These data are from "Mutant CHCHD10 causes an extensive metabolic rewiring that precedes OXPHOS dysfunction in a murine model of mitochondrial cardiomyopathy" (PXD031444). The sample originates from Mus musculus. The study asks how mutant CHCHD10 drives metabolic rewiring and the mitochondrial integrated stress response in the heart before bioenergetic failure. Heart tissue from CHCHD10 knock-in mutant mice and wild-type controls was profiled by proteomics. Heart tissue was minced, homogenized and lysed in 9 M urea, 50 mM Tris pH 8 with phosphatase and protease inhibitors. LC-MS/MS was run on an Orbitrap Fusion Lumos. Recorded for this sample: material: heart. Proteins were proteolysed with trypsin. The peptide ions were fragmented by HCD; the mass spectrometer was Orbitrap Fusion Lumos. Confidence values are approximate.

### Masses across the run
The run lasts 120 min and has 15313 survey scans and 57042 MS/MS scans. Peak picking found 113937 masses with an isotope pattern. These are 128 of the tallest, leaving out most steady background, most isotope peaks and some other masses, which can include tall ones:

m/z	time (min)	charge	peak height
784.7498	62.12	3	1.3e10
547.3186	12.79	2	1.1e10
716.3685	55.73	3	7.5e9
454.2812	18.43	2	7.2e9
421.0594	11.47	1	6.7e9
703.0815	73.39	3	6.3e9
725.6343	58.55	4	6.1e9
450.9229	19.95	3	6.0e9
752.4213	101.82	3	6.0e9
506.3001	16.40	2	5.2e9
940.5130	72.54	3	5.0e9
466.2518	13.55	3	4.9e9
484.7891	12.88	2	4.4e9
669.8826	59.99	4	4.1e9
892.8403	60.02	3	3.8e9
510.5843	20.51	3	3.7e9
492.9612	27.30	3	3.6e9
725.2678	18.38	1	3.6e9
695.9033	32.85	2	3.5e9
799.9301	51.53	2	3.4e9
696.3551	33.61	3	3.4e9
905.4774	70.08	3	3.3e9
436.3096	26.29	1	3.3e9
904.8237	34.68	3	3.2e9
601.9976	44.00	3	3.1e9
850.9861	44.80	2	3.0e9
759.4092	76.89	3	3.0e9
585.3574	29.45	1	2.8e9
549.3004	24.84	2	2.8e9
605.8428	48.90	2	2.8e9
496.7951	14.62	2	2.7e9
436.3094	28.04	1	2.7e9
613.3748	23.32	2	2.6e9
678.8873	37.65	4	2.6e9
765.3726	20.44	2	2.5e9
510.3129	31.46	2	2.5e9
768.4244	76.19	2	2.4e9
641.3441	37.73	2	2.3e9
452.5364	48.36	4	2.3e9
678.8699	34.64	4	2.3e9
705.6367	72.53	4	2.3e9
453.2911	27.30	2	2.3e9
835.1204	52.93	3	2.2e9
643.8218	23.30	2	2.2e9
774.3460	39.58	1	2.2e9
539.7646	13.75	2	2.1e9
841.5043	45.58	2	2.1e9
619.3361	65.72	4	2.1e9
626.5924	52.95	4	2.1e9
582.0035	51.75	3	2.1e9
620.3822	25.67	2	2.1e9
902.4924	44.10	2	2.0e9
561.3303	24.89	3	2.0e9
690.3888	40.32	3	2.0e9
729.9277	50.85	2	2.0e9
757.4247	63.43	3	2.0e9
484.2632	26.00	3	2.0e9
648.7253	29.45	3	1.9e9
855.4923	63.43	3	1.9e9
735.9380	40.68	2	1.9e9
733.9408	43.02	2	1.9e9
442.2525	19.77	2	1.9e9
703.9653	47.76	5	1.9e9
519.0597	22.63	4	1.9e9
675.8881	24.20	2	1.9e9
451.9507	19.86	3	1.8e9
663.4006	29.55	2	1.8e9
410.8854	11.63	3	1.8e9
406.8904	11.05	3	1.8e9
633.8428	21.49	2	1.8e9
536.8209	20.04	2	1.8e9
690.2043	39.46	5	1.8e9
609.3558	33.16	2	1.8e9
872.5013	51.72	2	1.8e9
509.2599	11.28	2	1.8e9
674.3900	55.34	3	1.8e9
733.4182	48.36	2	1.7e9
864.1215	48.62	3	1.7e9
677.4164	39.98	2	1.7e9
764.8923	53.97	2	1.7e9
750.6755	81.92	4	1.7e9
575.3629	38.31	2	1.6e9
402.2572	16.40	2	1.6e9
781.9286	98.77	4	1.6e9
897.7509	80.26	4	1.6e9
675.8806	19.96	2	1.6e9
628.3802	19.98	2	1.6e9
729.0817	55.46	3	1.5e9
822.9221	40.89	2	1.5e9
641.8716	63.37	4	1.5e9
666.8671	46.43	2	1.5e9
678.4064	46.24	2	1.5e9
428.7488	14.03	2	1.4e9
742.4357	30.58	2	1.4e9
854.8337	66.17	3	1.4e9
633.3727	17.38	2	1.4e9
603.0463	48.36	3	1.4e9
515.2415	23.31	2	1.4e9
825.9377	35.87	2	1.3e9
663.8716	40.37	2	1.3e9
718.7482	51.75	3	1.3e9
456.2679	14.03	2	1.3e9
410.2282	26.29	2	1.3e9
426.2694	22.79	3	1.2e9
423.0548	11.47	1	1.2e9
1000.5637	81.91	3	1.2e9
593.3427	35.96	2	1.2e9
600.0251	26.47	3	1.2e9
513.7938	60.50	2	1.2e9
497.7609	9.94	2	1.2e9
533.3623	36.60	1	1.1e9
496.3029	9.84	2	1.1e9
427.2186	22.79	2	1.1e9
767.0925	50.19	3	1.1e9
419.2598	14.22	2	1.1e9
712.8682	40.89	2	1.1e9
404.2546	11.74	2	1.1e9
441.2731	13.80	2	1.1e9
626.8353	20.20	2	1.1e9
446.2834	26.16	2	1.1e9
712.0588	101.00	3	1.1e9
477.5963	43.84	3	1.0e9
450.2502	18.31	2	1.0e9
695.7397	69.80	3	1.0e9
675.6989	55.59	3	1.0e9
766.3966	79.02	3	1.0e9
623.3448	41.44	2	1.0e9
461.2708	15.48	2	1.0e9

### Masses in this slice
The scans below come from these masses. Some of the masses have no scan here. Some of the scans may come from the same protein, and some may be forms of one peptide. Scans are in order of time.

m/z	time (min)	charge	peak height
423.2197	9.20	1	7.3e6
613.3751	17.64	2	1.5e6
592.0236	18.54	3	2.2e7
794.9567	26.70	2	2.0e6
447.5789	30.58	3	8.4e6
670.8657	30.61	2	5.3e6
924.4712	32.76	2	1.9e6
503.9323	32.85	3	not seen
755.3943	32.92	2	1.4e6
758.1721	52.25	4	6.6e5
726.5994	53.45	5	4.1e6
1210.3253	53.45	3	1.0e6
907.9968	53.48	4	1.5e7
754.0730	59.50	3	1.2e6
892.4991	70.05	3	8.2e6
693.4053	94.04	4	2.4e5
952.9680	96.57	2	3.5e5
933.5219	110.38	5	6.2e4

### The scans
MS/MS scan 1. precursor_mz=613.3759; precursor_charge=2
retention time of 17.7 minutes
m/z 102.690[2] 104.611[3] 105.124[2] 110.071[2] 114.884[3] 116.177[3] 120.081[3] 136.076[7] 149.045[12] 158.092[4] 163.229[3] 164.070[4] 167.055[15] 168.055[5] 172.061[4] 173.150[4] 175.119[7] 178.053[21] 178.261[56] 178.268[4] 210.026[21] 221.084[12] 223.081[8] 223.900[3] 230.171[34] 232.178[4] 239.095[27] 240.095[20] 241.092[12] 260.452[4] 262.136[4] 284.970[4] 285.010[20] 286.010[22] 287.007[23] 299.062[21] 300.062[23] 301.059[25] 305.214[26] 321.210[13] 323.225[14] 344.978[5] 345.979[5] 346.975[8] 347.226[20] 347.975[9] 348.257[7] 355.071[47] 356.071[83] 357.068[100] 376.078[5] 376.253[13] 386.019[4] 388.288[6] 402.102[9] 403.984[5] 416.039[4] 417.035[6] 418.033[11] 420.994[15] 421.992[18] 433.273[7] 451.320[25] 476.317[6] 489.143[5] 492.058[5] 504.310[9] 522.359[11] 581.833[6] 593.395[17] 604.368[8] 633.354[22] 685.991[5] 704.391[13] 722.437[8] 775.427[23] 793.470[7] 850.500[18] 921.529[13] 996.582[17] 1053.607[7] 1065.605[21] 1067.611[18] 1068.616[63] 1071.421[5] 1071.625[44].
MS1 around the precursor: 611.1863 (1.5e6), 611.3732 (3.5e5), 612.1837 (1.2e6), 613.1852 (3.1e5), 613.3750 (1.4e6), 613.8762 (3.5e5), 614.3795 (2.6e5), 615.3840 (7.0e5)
Leading candidate: (+304.21)-AGAEAAK(+304.21)
Assignment confidence: 99%
Source protein: RNA-binding protein with multiple splicing 2 (Rbpms2, Q8VC52) (or a close relative)
Fragment ions: 305.214 -> tag ion, 348.257 -> a1, 376.253 -> b1, 433.273 -> b2, 451.320 -> y1, 476.317 -> a3, 504.310 -> b3, 522.359 -> y2, 593.395 -> y3, 604.368 -> parent-H2O++, 633.354 -> b4, 704.391 -> b5, 722.437 -> y4, 775.427 -> b6, 793.470 -> y5, 850.500 -> y6

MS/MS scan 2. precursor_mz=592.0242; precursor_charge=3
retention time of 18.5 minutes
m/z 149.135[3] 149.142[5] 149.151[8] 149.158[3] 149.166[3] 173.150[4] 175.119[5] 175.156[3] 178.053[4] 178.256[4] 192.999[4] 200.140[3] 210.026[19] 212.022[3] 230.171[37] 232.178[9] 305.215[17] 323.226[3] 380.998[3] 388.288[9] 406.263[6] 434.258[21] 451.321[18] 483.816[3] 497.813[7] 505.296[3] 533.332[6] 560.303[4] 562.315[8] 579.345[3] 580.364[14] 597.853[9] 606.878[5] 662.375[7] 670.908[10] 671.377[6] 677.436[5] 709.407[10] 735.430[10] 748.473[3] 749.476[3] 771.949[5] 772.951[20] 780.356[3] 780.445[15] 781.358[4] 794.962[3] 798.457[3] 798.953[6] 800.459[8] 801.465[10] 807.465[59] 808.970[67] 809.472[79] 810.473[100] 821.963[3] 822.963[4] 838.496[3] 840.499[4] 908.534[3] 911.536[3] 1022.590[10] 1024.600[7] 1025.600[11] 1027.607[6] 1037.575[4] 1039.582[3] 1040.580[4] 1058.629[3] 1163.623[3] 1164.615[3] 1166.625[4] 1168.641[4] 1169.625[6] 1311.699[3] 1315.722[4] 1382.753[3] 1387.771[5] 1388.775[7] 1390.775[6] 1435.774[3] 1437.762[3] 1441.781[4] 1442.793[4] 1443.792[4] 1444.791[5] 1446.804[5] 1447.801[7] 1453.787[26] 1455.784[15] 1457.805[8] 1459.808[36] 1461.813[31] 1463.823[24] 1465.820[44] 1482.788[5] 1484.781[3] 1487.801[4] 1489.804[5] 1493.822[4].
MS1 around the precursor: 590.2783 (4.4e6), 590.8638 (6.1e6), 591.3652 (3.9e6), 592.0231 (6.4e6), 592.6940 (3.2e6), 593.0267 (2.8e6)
Leading candidate: (+304.21)-EQK(+304.21)AEEK(+304.21)
Assignment confidence: 90%
Source protein: Monocarboxylate transporter 1 (Slc16a1, P53986)
Fragment ions: 305.215 -> tag ion, 406.263 -> a1, 434.258 -> b1, 451.321 -> y1, 497.813 -> b3++, 533.332 -> b4++, 562.315 -> b2, 580.364 -> y2, 597.853 -> b5++, 606.878 -> y5++, 662.375 -> b6++, 670.908 -> y6++, 709.407 -> y3, 780.445 -> y4

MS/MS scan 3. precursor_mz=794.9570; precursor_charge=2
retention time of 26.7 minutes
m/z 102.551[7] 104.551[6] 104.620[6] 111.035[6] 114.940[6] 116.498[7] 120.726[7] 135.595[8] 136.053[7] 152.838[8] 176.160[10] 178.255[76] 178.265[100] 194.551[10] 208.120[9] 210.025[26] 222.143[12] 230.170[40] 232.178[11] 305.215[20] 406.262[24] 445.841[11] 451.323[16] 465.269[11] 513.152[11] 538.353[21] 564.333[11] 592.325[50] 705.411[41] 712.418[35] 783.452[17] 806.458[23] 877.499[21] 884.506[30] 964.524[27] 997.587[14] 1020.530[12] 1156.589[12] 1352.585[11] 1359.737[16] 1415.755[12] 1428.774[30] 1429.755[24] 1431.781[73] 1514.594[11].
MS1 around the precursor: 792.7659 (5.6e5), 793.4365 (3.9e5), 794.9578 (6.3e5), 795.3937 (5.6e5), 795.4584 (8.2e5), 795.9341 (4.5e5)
Leading candidate: (+304.21)-TGEITASSSK(+304.21)
Assignment confidence: 99%
Source protein: Nuclear protein localization protein 4 homolog (Nploc4, P60670)
Fragment ions: 305.215 -> tag ion, 406.262 -> b1, 451.323 -> y1, 538.353 -> y2, 564.333 -> a3, 592.325 -> b3, 705.411 -> b4, 712.418 -> y4, 783.452 -> y5, 806.458 -> b5, 877.499 -> b6, 884.506 -> y6, 964.524 -> b7, 997.587 -> y7

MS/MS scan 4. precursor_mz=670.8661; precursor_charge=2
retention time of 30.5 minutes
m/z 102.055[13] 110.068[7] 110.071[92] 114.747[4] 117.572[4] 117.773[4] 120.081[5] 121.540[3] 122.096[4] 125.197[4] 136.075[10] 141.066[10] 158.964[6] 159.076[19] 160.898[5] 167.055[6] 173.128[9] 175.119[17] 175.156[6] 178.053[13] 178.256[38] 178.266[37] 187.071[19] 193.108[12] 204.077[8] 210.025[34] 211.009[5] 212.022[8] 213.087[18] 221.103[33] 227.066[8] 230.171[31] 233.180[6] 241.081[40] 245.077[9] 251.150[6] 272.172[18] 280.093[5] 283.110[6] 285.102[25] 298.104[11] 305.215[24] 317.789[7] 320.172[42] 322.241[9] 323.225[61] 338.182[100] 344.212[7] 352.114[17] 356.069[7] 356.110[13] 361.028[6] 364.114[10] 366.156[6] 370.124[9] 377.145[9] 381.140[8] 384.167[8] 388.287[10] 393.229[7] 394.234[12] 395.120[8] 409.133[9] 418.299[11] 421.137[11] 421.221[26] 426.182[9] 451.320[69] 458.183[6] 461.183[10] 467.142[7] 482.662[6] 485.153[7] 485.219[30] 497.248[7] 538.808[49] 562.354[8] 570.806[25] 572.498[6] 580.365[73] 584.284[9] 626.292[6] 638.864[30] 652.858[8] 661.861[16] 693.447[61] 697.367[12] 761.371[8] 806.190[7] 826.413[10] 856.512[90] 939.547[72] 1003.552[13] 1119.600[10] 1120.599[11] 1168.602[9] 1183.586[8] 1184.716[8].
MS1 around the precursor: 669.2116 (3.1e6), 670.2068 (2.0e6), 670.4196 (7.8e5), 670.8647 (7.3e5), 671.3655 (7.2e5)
Leading candidate: SLHM(+15.99)YLEK(+304.21)
Assignment confidence: 99%
Source protein: Enoyl-CoA delta isomerase 1, mitochondrial (Eci1, P42125)
Fragment ions: 102.055 -> immonium E, 110.071 -> immonium H, 136.075 -> immonium Y, 173.128 -> a2, 305.215 -> tag ion, 320.172 -> b3-H2O, 338.182 -> b3, 421.221 -> b4-CH4SO, 451.320 -> y1, 485.219 -> b4, 538.808 -> y6-CH4SO++, 562.354 -> y2-H2O, 570.806 -> y6++, 580.365 -> y2, 584.284 -> b5-CH4SO, 638.864 -> parent-CH4SO++, 661.861 -> parent-H2O++, 693.447 -> y3, 697.367 -> b6-CH4SO, 761.371 -> b6, 826.413 -> b7-CH4SO, 856.512 -> y4, 939.547 -> y5-CH4SO, 1003.552 -> y5

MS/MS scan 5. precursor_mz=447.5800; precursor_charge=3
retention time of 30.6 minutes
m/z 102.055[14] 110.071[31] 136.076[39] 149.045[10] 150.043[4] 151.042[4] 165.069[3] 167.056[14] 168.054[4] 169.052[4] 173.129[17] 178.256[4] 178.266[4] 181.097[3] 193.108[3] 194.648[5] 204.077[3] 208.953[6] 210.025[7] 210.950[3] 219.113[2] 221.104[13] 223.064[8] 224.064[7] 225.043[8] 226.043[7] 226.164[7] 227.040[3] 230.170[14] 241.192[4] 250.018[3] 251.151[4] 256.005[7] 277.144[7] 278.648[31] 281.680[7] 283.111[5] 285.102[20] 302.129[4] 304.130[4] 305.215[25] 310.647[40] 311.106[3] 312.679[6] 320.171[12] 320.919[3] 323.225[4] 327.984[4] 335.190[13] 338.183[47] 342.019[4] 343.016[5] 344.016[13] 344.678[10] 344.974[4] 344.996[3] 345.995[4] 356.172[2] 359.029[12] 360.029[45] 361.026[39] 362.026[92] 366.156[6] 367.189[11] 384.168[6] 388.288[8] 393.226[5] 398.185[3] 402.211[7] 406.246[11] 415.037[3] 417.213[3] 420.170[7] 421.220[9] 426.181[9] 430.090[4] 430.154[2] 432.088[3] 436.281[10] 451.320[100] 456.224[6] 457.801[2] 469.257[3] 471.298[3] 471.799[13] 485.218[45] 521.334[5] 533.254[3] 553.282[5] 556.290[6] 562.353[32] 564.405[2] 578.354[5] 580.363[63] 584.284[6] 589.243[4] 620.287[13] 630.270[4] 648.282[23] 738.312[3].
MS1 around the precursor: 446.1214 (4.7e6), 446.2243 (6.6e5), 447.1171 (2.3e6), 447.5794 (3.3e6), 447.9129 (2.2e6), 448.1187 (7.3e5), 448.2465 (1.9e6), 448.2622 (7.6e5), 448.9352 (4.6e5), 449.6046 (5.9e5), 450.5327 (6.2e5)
The same neutral mass as scan 4, in a different charge state and at about the same time. Recurring here: scan 4's b3, b4, y1 and y2.
Leading candidate: SLHM(+15.99)YLEK(+304.21)
Assignment confidence: 95%
Source protein: Enoyl-CoA delta isomerase 1, mitochondrial (Eci1, P42125)
Fragment ions: 102.055 -> immonium E, 110.071 -> immonium H, 136.076 -> immonium Y, 173.129 -> a2, 226.164 -> y1++, 281.680 -> y2-H2O++, 305.215 -> tag ion, 320.171 -> b3-H2O, 335.190 -> y5+++, 338.183 -> b3, 398.185 -> internal LHM(+15.99), 421.220 -> b4-CH4SO, 451.320 -> y1, 485.218 -> b4, 562.353 -> y2-H2O, 580.363 -> y2, 584.284 -> b5-CH4SO, 620.287 -> a5, 630.270 -> b5-H2O, 648.282 -> b5

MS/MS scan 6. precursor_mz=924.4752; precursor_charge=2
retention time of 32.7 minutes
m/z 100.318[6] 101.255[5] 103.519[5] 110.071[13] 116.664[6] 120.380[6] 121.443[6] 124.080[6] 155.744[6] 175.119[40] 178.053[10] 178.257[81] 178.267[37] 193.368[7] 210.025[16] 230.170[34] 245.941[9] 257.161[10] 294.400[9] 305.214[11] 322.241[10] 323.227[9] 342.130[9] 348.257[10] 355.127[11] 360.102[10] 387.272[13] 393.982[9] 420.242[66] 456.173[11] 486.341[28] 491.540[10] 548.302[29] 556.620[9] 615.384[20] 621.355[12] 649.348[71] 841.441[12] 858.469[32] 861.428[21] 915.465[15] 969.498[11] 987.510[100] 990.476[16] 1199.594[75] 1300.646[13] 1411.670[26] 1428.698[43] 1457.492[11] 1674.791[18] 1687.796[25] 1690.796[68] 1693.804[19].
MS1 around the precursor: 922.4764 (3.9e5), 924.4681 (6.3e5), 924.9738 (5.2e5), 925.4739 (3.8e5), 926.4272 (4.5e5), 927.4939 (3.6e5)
Leading candidate: (+304.21)-DQTPDENEEVIVR
Assignment confidence: 99%
Source protein: Insulin-like growth factor 2 mRNA-binding protein 2 (Igf2bp2, Q5SF07)
Fragment ions: 175.119 -> y1, 257.161 -> y2-NH3, 305.214 -> tag ion, 342.130 -> internal PDE, 387.272 -> y3, 420.242 -> b1, 456.173 -> internal PDEN, 486.341 -> y4, 548.302 -> b2, 615.384 -> y5, 621.355 -> a3, 649.348 -> b3, 841.441 -> y7-NH3, 858.469 -> y7, 861.428 -> b5, 915.465 -> parent-H2O++, 969.498 -> y8-H2O, 987.510 -> y8, 990.476 -> b6, 1199.594 -> y10, 1300.646 -> y11, 1411.670 -> y12-NH3, 1428.698 -> y12

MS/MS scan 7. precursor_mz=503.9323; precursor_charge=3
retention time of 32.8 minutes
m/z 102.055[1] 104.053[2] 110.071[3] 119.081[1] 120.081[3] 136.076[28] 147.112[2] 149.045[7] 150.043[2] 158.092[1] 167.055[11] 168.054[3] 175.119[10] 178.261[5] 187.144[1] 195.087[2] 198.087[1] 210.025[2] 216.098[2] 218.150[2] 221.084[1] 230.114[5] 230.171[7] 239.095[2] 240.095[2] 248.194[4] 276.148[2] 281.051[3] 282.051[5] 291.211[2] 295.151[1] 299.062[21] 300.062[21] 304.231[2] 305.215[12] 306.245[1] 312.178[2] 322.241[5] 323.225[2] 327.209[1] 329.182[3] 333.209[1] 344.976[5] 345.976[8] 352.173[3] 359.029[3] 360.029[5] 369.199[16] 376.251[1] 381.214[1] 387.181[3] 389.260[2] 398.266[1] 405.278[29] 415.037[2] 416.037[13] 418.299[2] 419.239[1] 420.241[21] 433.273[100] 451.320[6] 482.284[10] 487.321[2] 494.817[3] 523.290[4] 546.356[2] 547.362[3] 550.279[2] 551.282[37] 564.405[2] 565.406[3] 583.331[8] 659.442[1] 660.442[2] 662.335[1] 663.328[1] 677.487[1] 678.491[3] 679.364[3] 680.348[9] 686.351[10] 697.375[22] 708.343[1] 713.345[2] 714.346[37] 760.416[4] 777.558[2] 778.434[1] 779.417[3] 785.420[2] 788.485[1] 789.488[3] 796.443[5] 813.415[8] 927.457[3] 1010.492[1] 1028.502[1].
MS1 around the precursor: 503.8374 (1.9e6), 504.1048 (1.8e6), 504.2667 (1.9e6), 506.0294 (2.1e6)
Leading candidate: (+304.21)-DMYVNTIGHR
Assignment confidence: 99%
Source protein: Enoyl-CoA delta isomerase 1, mitochondrial (Eci1, P42125)
Fragment ions: 104.053 -> immonium M, 110.071 -> immonium H, 136.076 -> immonium Y, 158.092 -> y1-NH3, 175.119 -> y1, 195.087 -> internal GH, 198.087 -> internal NT-H2O, 216.098 -> internal NT, 295.151 -> y2-NH3, 305.215 -> tag ion, 312.178 -> y2, 329.182 -> internal NTI, 352.173 -> y3-NH3, 369.199 -> y3, 420.241 -> b1, 482.284 -> y4, 523.290 -> a2, 551.282 -> b2, 583.331 -> y5, 679.364 -> y6-H2O, 680.348 -> y6-NH3, 686.351 -> a3, 697.375 -> y6, 714.346 -> b3, 778.434 -> y7-H2O, 779.417 -> y7-NH3, 785.420 -> a4, 796.443 -> y7, 813.415 -> b4, 927.457 -> b5, 1010.492 -> b6-H2O, 1028.502 -> b6

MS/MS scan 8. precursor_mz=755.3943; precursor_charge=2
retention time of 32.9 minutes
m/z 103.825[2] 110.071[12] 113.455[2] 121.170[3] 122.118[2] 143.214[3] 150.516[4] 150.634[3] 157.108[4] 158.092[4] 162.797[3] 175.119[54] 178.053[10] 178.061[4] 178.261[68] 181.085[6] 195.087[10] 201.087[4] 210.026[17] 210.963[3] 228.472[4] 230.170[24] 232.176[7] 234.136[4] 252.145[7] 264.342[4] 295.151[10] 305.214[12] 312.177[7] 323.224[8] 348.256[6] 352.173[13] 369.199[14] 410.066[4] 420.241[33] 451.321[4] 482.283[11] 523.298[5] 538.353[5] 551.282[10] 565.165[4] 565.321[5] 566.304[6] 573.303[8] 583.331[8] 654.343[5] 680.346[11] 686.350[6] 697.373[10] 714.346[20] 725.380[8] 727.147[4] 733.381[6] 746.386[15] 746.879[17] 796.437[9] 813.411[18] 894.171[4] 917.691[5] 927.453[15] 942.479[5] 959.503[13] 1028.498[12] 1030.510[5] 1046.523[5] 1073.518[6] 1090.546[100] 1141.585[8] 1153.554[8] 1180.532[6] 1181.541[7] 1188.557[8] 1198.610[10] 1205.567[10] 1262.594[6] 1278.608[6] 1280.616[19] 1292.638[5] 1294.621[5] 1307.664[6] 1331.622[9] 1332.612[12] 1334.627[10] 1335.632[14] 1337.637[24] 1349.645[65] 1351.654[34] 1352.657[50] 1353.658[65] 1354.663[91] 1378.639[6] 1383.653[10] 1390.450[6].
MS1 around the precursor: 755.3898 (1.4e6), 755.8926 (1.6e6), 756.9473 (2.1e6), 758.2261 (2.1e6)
Same neutral mass as scan 7, at another charge and at about the same time. Recurring here: that scan's b6, y1, y2, y3, y4, y5, y6 and y7.
Leading candidate: (+304.21)-DMYVNTIGHR
Assignment confidence: 99%
Source protein: Enoyl-CoA delta isomerase 1, mitochondrial (Eci1, P42125)
Fragment ions: 110.071 -> immonium H, 157.108 -> y1-H2O, 158.092 -> y1-NH3, 175.119 -> y1, 295.151 -> y2-NH3, 305.214 -> tag ion, 312.177 -> y2, 352.173 -> y3-NH3, 369.199 -> y3, 420.241 -> b1, 482.283 -> y4, 551.282 -> b2, 565.321 -> y5-H2O, 566.304 -> y5-NH3, 583.331 -> y5, 680.346 -> y6-NH3, 686.350 -> a3, 697.373 -> y6, 714.346 -> b3, 746.386 -> parent-H2O++, 746.879 -> parent-NH3++, 796.437 -> y7, 813.411 -> b4, 927.453 -> b5, 942.479 -> y8-NH3, 959.503 -> y8, 1028.498 -> b6, 1073.518 -> y9-NH3, 1090.546 -> y9, 1141.585 -> b7, 1198.610 -> b8

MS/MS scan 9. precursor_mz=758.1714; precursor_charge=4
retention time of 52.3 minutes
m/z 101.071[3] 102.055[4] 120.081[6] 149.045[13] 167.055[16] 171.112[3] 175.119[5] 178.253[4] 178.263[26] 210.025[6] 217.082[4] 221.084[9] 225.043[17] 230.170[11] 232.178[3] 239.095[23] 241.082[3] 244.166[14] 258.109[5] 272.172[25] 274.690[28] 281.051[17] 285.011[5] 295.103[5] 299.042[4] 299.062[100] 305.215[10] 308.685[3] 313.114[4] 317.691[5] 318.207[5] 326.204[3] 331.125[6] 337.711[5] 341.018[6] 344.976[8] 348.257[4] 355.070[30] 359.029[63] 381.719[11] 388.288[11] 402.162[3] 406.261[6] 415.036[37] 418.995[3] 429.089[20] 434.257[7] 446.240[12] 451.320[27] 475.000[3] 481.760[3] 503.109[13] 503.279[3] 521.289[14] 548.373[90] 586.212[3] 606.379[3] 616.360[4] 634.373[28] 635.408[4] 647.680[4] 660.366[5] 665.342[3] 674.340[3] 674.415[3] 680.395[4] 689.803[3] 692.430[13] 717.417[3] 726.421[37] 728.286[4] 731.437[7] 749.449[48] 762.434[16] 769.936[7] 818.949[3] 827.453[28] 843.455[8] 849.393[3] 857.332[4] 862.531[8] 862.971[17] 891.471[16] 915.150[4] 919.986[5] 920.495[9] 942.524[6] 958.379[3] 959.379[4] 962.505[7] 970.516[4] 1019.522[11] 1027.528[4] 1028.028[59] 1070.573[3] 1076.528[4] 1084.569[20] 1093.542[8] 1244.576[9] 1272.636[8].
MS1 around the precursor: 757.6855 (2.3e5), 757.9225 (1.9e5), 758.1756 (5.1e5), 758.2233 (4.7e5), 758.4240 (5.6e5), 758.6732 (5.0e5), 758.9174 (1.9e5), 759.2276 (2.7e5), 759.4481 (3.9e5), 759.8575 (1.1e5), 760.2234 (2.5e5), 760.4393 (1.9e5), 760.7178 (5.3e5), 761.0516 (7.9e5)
Leading candidate: (+304.21)-ESLQEAGK(+304.21)SDANTDLIGGSPK(+304.21)
Assignment confidence: 99%
Source protein: Monocarboxylate transporter 1 (Slc16a1, P53986)
Fragment ions: 101.071 -> immonium Q, 102.055 -> immonium E, 171.112 -> internal IG, 217.082 -> internal TD, 258.109 -> internal QE, 274.690 -> y2++, 305.215 -> tag ion, 313.114 -> internal NTD-H2O, 318.207 -> y3++, 331.125 -> internal NTD, 337.711 -> y4-H2O++, 402.162 -> internal DANT, 406.261 -> a1, 434.257 -> b1, 451.320 -> y1, 503.279 -> b2-H2O, 521.289 -> b2, 548.373 -> y2, 606.379 -> a3, 616.360 -> b3-H2O, 634.373 -> b3, 635.408 -> y3, 674.415 -> y4-H2O, 692.430 -> y4, 717.417 -> b8-H2O++, 726.421 -> b8++, 731.437 -> y5-H2O, 749.449 -> y5, 762.434 -> b4, 769.936 -> b9++, 827.453 -> b10++, 862.531 -> y6, 862.971 -> b11++, 891.471 -> b5, 919.986 -> b12++, 920.495 -> b12++ iso1, 962.505 -> b6, 970.516 -> b13++, 1028.028 -> b14++, 1084.569 -> b15++

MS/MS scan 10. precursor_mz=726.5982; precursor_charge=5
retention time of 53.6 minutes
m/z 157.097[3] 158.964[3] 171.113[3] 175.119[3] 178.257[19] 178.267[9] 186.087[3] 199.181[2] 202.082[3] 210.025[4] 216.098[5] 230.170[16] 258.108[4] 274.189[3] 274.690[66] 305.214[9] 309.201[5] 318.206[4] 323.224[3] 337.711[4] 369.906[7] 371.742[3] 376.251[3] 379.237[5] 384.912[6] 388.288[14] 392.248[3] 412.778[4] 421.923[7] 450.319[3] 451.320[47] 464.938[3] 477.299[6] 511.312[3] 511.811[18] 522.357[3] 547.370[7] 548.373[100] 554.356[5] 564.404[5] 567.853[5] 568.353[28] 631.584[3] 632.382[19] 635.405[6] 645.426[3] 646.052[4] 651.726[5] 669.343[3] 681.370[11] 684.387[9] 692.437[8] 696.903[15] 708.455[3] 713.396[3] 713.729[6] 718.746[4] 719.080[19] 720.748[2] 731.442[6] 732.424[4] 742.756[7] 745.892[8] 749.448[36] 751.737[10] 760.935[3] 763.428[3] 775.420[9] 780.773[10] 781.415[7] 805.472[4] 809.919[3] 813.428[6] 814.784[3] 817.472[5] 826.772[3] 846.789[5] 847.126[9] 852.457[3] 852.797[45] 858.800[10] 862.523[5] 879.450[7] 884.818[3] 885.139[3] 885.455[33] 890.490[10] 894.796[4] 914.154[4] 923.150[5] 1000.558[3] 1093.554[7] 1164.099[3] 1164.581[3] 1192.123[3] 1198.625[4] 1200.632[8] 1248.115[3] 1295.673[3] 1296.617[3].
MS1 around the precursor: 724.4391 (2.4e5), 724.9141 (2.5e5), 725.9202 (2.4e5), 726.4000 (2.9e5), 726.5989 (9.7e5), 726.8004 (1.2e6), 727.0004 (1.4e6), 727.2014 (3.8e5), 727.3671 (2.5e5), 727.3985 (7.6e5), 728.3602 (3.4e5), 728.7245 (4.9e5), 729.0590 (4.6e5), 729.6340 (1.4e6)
Compared with scan 9, the neutral mass is about 599.30 Da heavier. Shared peaks include scan 9's y1, y2, y2++, y3, y3++ and y5.
Leading candidate: (+304.21)-SK(+304.21)ES(+79.97)LQEAGK(+304.21)SDANTDLIGGSPK(+304.21)
Assignment confidence: 98%
Source protein: Monocarboxylate transporter 1 (Slc16a1, P53986)
Fragment ions: 171.113 -> internal IG, 186.087 -> internal AN, 202.082 -> internal GGS, 216.098 -> internal NT, 258.108 -> internal QE, 274.690 -> y2++, 305.214 -> tag ion, 309.201 -> y3-H2O++, 318.206 -> y3++, 337.711 -> y4-H2O++, 392.248 -> b1, 412.778 -> b2++, 451.320 -> y1, 477.299 -> b3++, 511.811 -> b4-H3PO4++, 548.373 -> y2, 568.353 -> b5-H3PO4++, 632.382 -> b6-H3PO4++, 635.405 -> y3, 681.370 -> b6++, 684.387 -> b10+++, 696.903 -> b7-H3PO4++, 713.396 -> b11+++, 713.729 -> y16+++, 731.442 -> y5-H2O, 732.424 -> y5-NH3, 745.892 -> b7++, 749.448 -> y5, 751.737 -> b12+++, 760.935 -> b9-H3PO4++, 775.420 -> b13+++, 781.415 -> b8++, 809.919 -> b9++, 813.428 -> b14+++, 885.455 -> b16+++, 923.150 -> b17+++

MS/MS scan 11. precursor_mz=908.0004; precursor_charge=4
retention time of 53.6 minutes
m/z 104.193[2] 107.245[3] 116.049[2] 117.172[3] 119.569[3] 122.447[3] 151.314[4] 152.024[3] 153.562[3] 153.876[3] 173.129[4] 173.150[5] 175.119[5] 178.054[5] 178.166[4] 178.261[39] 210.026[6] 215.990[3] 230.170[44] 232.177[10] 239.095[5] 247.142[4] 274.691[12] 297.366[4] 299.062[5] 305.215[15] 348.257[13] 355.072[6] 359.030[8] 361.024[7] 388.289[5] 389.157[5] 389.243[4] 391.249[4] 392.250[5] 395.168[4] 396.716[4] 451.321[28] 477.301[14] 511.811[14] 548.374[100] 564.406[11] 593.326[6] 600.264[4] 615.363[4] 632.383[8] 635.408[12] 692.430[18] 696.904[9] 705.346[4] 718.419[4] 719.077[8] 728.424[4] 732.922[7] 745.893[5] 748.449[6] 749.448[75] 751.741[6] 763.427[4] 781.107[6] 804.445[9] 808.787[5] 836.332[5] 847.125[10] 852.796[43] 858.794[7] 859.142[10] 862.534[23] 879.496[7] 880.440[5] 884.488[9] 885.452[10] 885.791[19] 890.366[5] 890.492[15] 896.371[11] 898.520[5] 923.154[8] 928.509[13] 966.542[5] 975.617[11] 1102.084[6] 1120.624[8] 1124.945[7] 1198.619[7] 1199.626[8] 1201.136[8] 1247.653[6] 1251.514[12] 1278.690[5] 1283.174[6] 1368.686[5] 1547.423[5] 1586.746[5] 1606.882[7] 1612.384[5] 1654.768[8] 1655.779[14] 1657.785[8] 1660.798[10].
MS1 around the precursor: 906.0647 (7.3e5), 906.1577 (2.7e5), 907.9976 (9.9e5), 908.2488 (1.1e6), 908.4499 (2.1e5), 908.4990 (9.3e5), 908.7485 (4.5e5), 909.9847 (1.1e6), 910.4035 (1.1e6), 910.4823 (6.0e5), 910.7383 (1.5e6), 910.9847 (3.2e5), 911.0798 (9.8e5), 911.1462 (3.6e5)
Same neutral mass as scan 10, at another charge and at about the same time. Shared peaks include that scan's b12+++, b16+++, b17+++, y1, y2, y2++, y3 and y5.
Leading candidate: (+304.21)-SK(+304.21)ES(+79.97)LQEAGK(+304.21)SDANTDLIGGSPK(+304.21)
Assignment confidence: 98%
Source protein: Monocarboxylate transporter 1 (Slc16a1, P53986)
Fragment ions: 274.691 -> y2++, 305.215 -> tag ion, 392.250 -> b1, 451.321 -> y1, 477.301 -> b3++, 511.811 -> b4-H3PO4++, 548.374 -> y2, 632.383 -> b6-H3PO4++, 635.408 -> y3, 692.430 -> y4, 696.904 -> b7-H3PO4++, 745.893 -> b7++, 749.448 -> y5, 751.741 -> b12+++, 847.125 -> b15+++, 862.534 -> y6, 885.452 -> b16+++, 885.791 -> b16+++ iso1, 923.154 -> b17+++, 975.617 -> y7, 1278.690 -> b16-H3PO4++

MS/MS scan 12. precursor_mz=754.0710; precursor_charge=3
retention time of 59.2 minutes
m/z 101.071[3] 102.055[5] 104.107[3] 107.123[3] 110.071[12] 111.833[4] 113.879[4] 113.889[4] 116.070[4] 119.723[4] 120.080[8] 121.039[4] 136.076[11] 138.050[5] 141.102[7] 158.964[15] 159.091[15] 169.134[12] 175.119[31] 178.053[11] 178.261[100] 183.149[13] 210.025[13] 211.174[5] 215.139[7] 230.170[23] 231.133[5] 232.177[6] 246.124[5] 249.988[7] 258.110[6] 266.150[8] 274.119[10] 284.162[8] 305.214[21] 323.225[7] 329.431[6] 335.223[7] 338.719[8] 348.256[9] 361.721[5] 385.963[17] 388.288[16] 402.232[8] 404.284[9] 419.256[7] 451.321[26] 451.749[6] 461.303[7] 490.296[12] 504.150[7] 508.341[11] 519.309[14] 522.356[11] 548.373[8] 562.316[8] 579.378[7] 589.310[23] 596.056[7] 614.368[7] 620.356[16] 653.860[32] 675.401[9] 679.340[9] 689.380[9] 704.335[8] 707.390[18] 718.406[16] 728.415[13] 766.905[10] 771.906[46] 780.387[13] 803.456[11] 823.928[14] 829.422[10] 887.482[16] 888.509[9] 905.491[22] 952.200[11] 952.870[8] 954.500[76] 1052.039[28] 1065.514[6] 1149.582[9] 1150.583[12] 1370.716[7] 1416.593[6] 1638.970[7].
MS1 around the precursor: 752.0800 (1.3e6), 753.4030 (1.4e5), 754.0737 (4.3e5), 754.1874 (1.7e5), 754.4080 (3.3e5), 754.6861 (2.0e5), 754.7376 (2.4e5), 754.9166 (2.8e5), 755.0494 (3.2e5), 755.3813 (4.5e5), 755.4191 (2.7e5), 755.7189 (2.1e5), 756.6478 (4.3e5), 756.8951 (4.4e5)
Leading candidate: (+304.21)-NALN(+0.98)GIRFDPENPQTLR
Assignment confidence: 99%
Source protein: RNA-binding protein with multiple splicing 2 (Rbpms2, Q8VC52)
Fragment ions: 101.071 -> immonium Q, 102.055 -> immonium E, 120.080 -> immonium F, 175.119 -> y1, 305.214 -> tag ion, 419.256 -> b1, 490.296 -> b2, 614.368 -> y5, 653.860 -> b9++, 718.406 -> b4, 766.905 -> b11++, 771.906 -> y13++, 823.928 -> b12++, 829.422 -> y14++, 888.509 -> b6, 954.500 -> y8

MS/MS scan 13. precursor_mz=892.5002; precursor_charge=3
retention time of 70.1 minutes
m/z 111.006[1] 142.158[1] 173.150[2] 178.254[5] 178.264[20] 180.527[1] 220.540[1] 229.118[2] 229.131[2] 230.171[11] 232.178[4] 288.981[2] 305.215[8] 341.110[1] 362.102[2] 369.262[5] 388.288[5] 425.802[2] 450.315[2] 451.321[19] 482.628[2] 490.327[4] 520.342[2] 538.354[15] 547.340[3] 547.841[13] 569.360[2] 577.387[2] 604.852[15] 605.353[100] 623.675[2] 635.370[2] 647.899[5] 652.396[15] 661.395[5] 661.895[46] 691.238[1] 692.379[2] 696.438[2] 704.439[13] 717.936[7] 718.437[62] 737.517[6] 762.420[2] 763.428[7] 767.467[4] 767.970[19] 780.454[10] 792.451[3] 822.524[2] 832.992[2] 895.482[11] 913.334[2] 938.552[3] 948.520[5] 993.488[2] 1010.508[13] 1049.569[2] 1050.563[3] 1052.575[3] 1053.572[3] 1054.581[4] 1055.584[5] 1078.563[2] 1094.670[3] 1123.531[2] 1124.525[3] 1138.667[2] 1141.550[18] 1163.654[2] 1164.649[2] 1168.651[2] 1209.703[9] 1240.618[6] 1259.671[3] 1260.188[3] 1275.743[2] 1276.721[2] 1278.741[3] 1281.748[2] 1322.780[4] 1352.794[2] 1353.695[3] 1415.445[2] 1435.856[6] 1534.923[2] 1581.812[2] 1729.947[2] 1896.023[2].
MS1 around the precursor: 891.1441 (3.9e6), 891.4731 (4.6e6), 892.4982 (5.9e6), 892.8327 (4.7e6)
Leading candidate: (+304.21)-K(+304.21)LEDDILVMDDQNSK(+304.21)
Assignment confidence: 99%
Source protein: Myosin-11 (Myh11, O08638)
Fragment ions: 229.118 -> internal DI, 305.215 -> tag ion, 362.102 -> internal MDD, 369.262 -> b1++, 425.802 -> b2++, 451.321 -> y1, 490.327 -> b3++, 520.342 -> y2-H2O, 538.354 -> y2, 547.841 -> b4++, 605.353 -> b5++, 635.370 -> y3-NH3, 652.396 -> y3, 661.895 -> b6++, 718.437 -> b7++, 737.517 -> b1, 763.428 -> y4-NH3, 767.970 -> b8++, 780.454 -> y4, 895.482 -> y5, 948.520 -> b11++, 993.488 -> y6-NH3, 1010.508 -> y6, 1094.670 -> b4, 1123.531 -> y7-H2O, 1124.525 -> y7-NH3, 1141.550 -> y7, 1209.703 -> b5, 1240.618 -> y8, 1322.780 -> b6, 1353.695 -> y9, 1435.856 -> b7, 1534.923 -> b8, 1581.812 -> y11, 1896.023 -> b11

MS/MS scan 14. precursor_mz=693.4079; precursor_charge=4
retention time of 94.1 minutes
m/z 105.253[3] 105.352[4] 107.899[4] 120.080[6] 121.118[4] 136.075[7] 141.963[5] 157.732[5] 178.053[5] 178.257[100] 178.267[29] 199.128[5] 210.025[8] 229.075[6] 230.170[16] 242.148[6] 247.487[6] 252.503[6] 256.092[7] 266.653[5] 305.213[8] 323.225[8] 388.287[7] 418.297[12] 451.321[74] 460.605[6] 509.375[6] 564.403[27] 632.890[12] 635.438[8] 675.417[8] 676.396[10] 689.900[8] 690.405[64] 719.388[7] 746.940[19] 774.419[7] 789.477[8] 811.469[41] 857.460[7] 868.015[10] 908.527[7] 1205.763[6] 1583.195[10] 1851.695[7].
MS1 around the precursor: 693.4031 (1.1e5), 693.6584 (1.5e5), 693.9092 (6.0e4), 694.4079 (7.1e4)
Leading candidate: (+304.21)-LEGDLK(+304.21)DLELQADSAIK(+304.21)
Assignment confidence: 99%
Source protein: Myosin-11 (Myh11, O08638)
Fragment ions: 242.148 -> internal LQ, 305.213 -> tag ion, 418.297 -> b1, 451.321 -> y1, 564.403 -> y2, 632.890 -> b6++, 635.438 -> y3, 690.405 -> b7++, 719.388 -> b4, 746.940 -> b8++, 811.469 -> b9++, 868.015 -> b10++, 908.527 -> y6

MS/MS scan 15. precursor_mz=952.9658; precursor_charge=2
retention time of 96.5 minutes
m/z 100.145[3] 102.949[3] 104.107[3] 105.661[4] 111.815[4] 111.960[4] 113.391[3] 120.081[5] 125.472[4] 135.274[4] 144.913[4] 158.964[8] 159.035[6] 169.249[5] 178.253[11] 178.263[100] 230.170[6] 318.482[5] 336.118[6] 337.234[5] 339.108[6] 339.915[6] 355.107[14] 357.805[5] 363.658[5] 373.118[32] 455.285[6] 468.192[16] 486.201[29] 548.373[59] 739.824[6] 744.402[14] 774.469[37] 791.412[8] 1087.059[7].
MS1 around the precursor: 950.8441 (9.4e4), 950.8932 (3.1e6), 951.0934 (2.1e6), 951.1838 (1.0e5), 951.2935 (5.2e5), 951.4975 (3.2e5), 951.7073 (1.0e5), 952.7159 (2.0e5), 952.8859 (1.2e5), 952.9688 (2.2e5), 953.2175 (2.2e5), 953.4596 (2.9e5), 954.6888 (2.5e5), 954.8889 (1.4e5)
Leading candidate: no confident match

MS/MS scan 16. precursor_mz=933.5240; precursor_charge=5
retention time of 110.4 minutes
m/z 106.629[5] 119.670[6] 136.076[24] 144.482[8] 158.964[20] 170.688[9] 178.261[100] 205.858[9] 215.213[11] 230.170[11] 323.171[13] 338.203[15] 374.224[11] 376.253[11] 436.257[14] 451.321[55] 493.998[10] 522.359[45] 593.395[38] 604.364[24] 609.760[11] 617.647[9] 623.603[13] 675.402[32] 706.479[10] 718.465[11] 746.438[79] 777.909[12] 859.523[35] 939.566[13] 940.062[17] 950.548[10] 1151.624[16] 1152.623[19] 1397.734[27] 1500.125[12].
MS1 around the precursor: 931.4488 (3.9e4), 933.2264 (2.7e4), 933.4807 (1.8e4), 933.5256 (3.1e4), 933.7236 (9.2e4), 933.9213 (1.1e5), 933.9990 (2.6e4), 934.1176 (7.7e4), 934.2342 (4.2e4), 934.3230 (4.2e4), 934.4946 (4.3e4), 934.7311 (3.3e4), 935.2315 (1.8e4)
Leading candidate: (+304.21)-AEVAAIYEPPQIGTQNSLELLEDPK(+304.21)AEVVDEIAAK(+304.21)
Assignment confidence: 90%
Source protein: Nuclear protein localization protein 4 homolog (Nploc4, P60670)
Fragment ions: 136.076 -> immonium Y, 323.171 -> internal PPQ, 376.253 -> b1, 436.257 -> internal PPQI, 451.321 -> y1, 522.359 -> y2, 593.395 -> y3, 604.364 -> b3, 675.402 -> b4, 706.479 -> y4, 746.438 -> b5, 859.523 -> b6, 939.566 -> y12++, 940.062 -> y12++ iso1, 950.548 -> y6, 1151.624 -> b8, 1152.623 -> b8 iso1

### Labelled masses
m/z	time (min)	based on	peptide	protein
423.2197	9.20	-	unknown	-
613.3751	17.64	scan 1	(+304.21)-AGAEAAK(+304.21)	Rbpms2 (or a close relative)
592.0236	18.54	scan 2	(+304.21)-EQK(+304.21)AEEK(+304.21)	Slc16a1
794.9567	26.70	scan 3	(+304.21)-TGEITASSSK(+304.21)	Nploc4
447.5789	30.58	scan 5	SLHM(+15.99)YLEK(+304.21)	Eci1
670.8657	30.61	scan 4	SLHM(+15.99)YLEK(+304.21)	Eci1
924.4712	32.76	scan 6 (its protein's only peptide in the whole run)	(+304.21)-DQTPDENEEVIVR	Igf2bp2 (rests on one peptide)
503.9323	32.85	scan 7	(+304.21)-DMYVNTIGHR	Eci1
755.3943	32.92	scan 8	(+304.21)-DMYVNTIGHR	Eci1
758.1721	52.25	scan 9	(+304.21)-ESLQEAGK(+304.21)SDANTDLIGGSPK(+304.21)	Slc16a1
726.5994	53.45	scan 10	(+304.21)-SK(+304.21)ES(+79.97)LQEAGK(+304.21)SDANTDLIGGSPK(+304.21)	Slc16a1
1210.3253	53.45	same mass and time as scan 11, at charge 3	(+304.21)-SK(+304.21)ES(+79.97)LQEAGK(+304.21)SDANTDLIGGSPK(+304.21)	Slc16a1
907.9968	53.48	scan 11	(+304.21)-SK(+304.21)ES(+79.97)LQEAGK(+304.21)SDANTDLIGGSPK(+304.21)	Slc16a1
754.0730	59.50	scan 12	(+304.21)-NALN(+0.98)GIRFDPENPQTLR	Rbpms2
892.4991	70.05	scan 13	(+304.21)-K(+304.21)LEDDILVMDDQNSK(+304.21)	Myh11
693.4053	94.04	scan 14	(+304.21)-LEGDLK(+304.21)DLELQADSAIK(+304.21)	Myh11
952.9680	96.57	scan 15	unknown	-
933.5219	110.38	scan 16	(+304.21)-AEVAAIYEPPQIGTQNSLELLEDPK(+304.21)AEVVDEIAAK(+304.21)	Nploc4

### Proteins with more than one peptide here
- Scans 1 and 12: 2 peptides of RNA-binding protein with multiple splicing 2 (Rbpms2, Q8VC52). These scans cover residues 73-96 of its 206 residues. 1 of the peptides could also come from a close relative.
- Scans 2, 9, 10 and 11: 3 peptides of Monocarboxylate transporter 1 (Slc16a1, P53986). These scans cover residues 210-232 and 444-450 of its 493 residues.
- Scans 3 and 16: 2 peptides of Nuclear protein localization protein 4 homolog (Nploc4, P60670). These scans cover residues 53-62 and 268-302 of its 608 residues.
- Scans 4, 5, 7 and 8: 2 peptides of Enoyl-CoA delta isomerase 1, mitochondrial (Eci1, P42125). These scans cover residues 178-187 and 276-283 of its 289 residues.
- Scans 13 and 14: 2 peptides of Myosin-11 (Myh11, O08638). These scans cover residues 982-996 and 1622-1638 of its 1972 residues.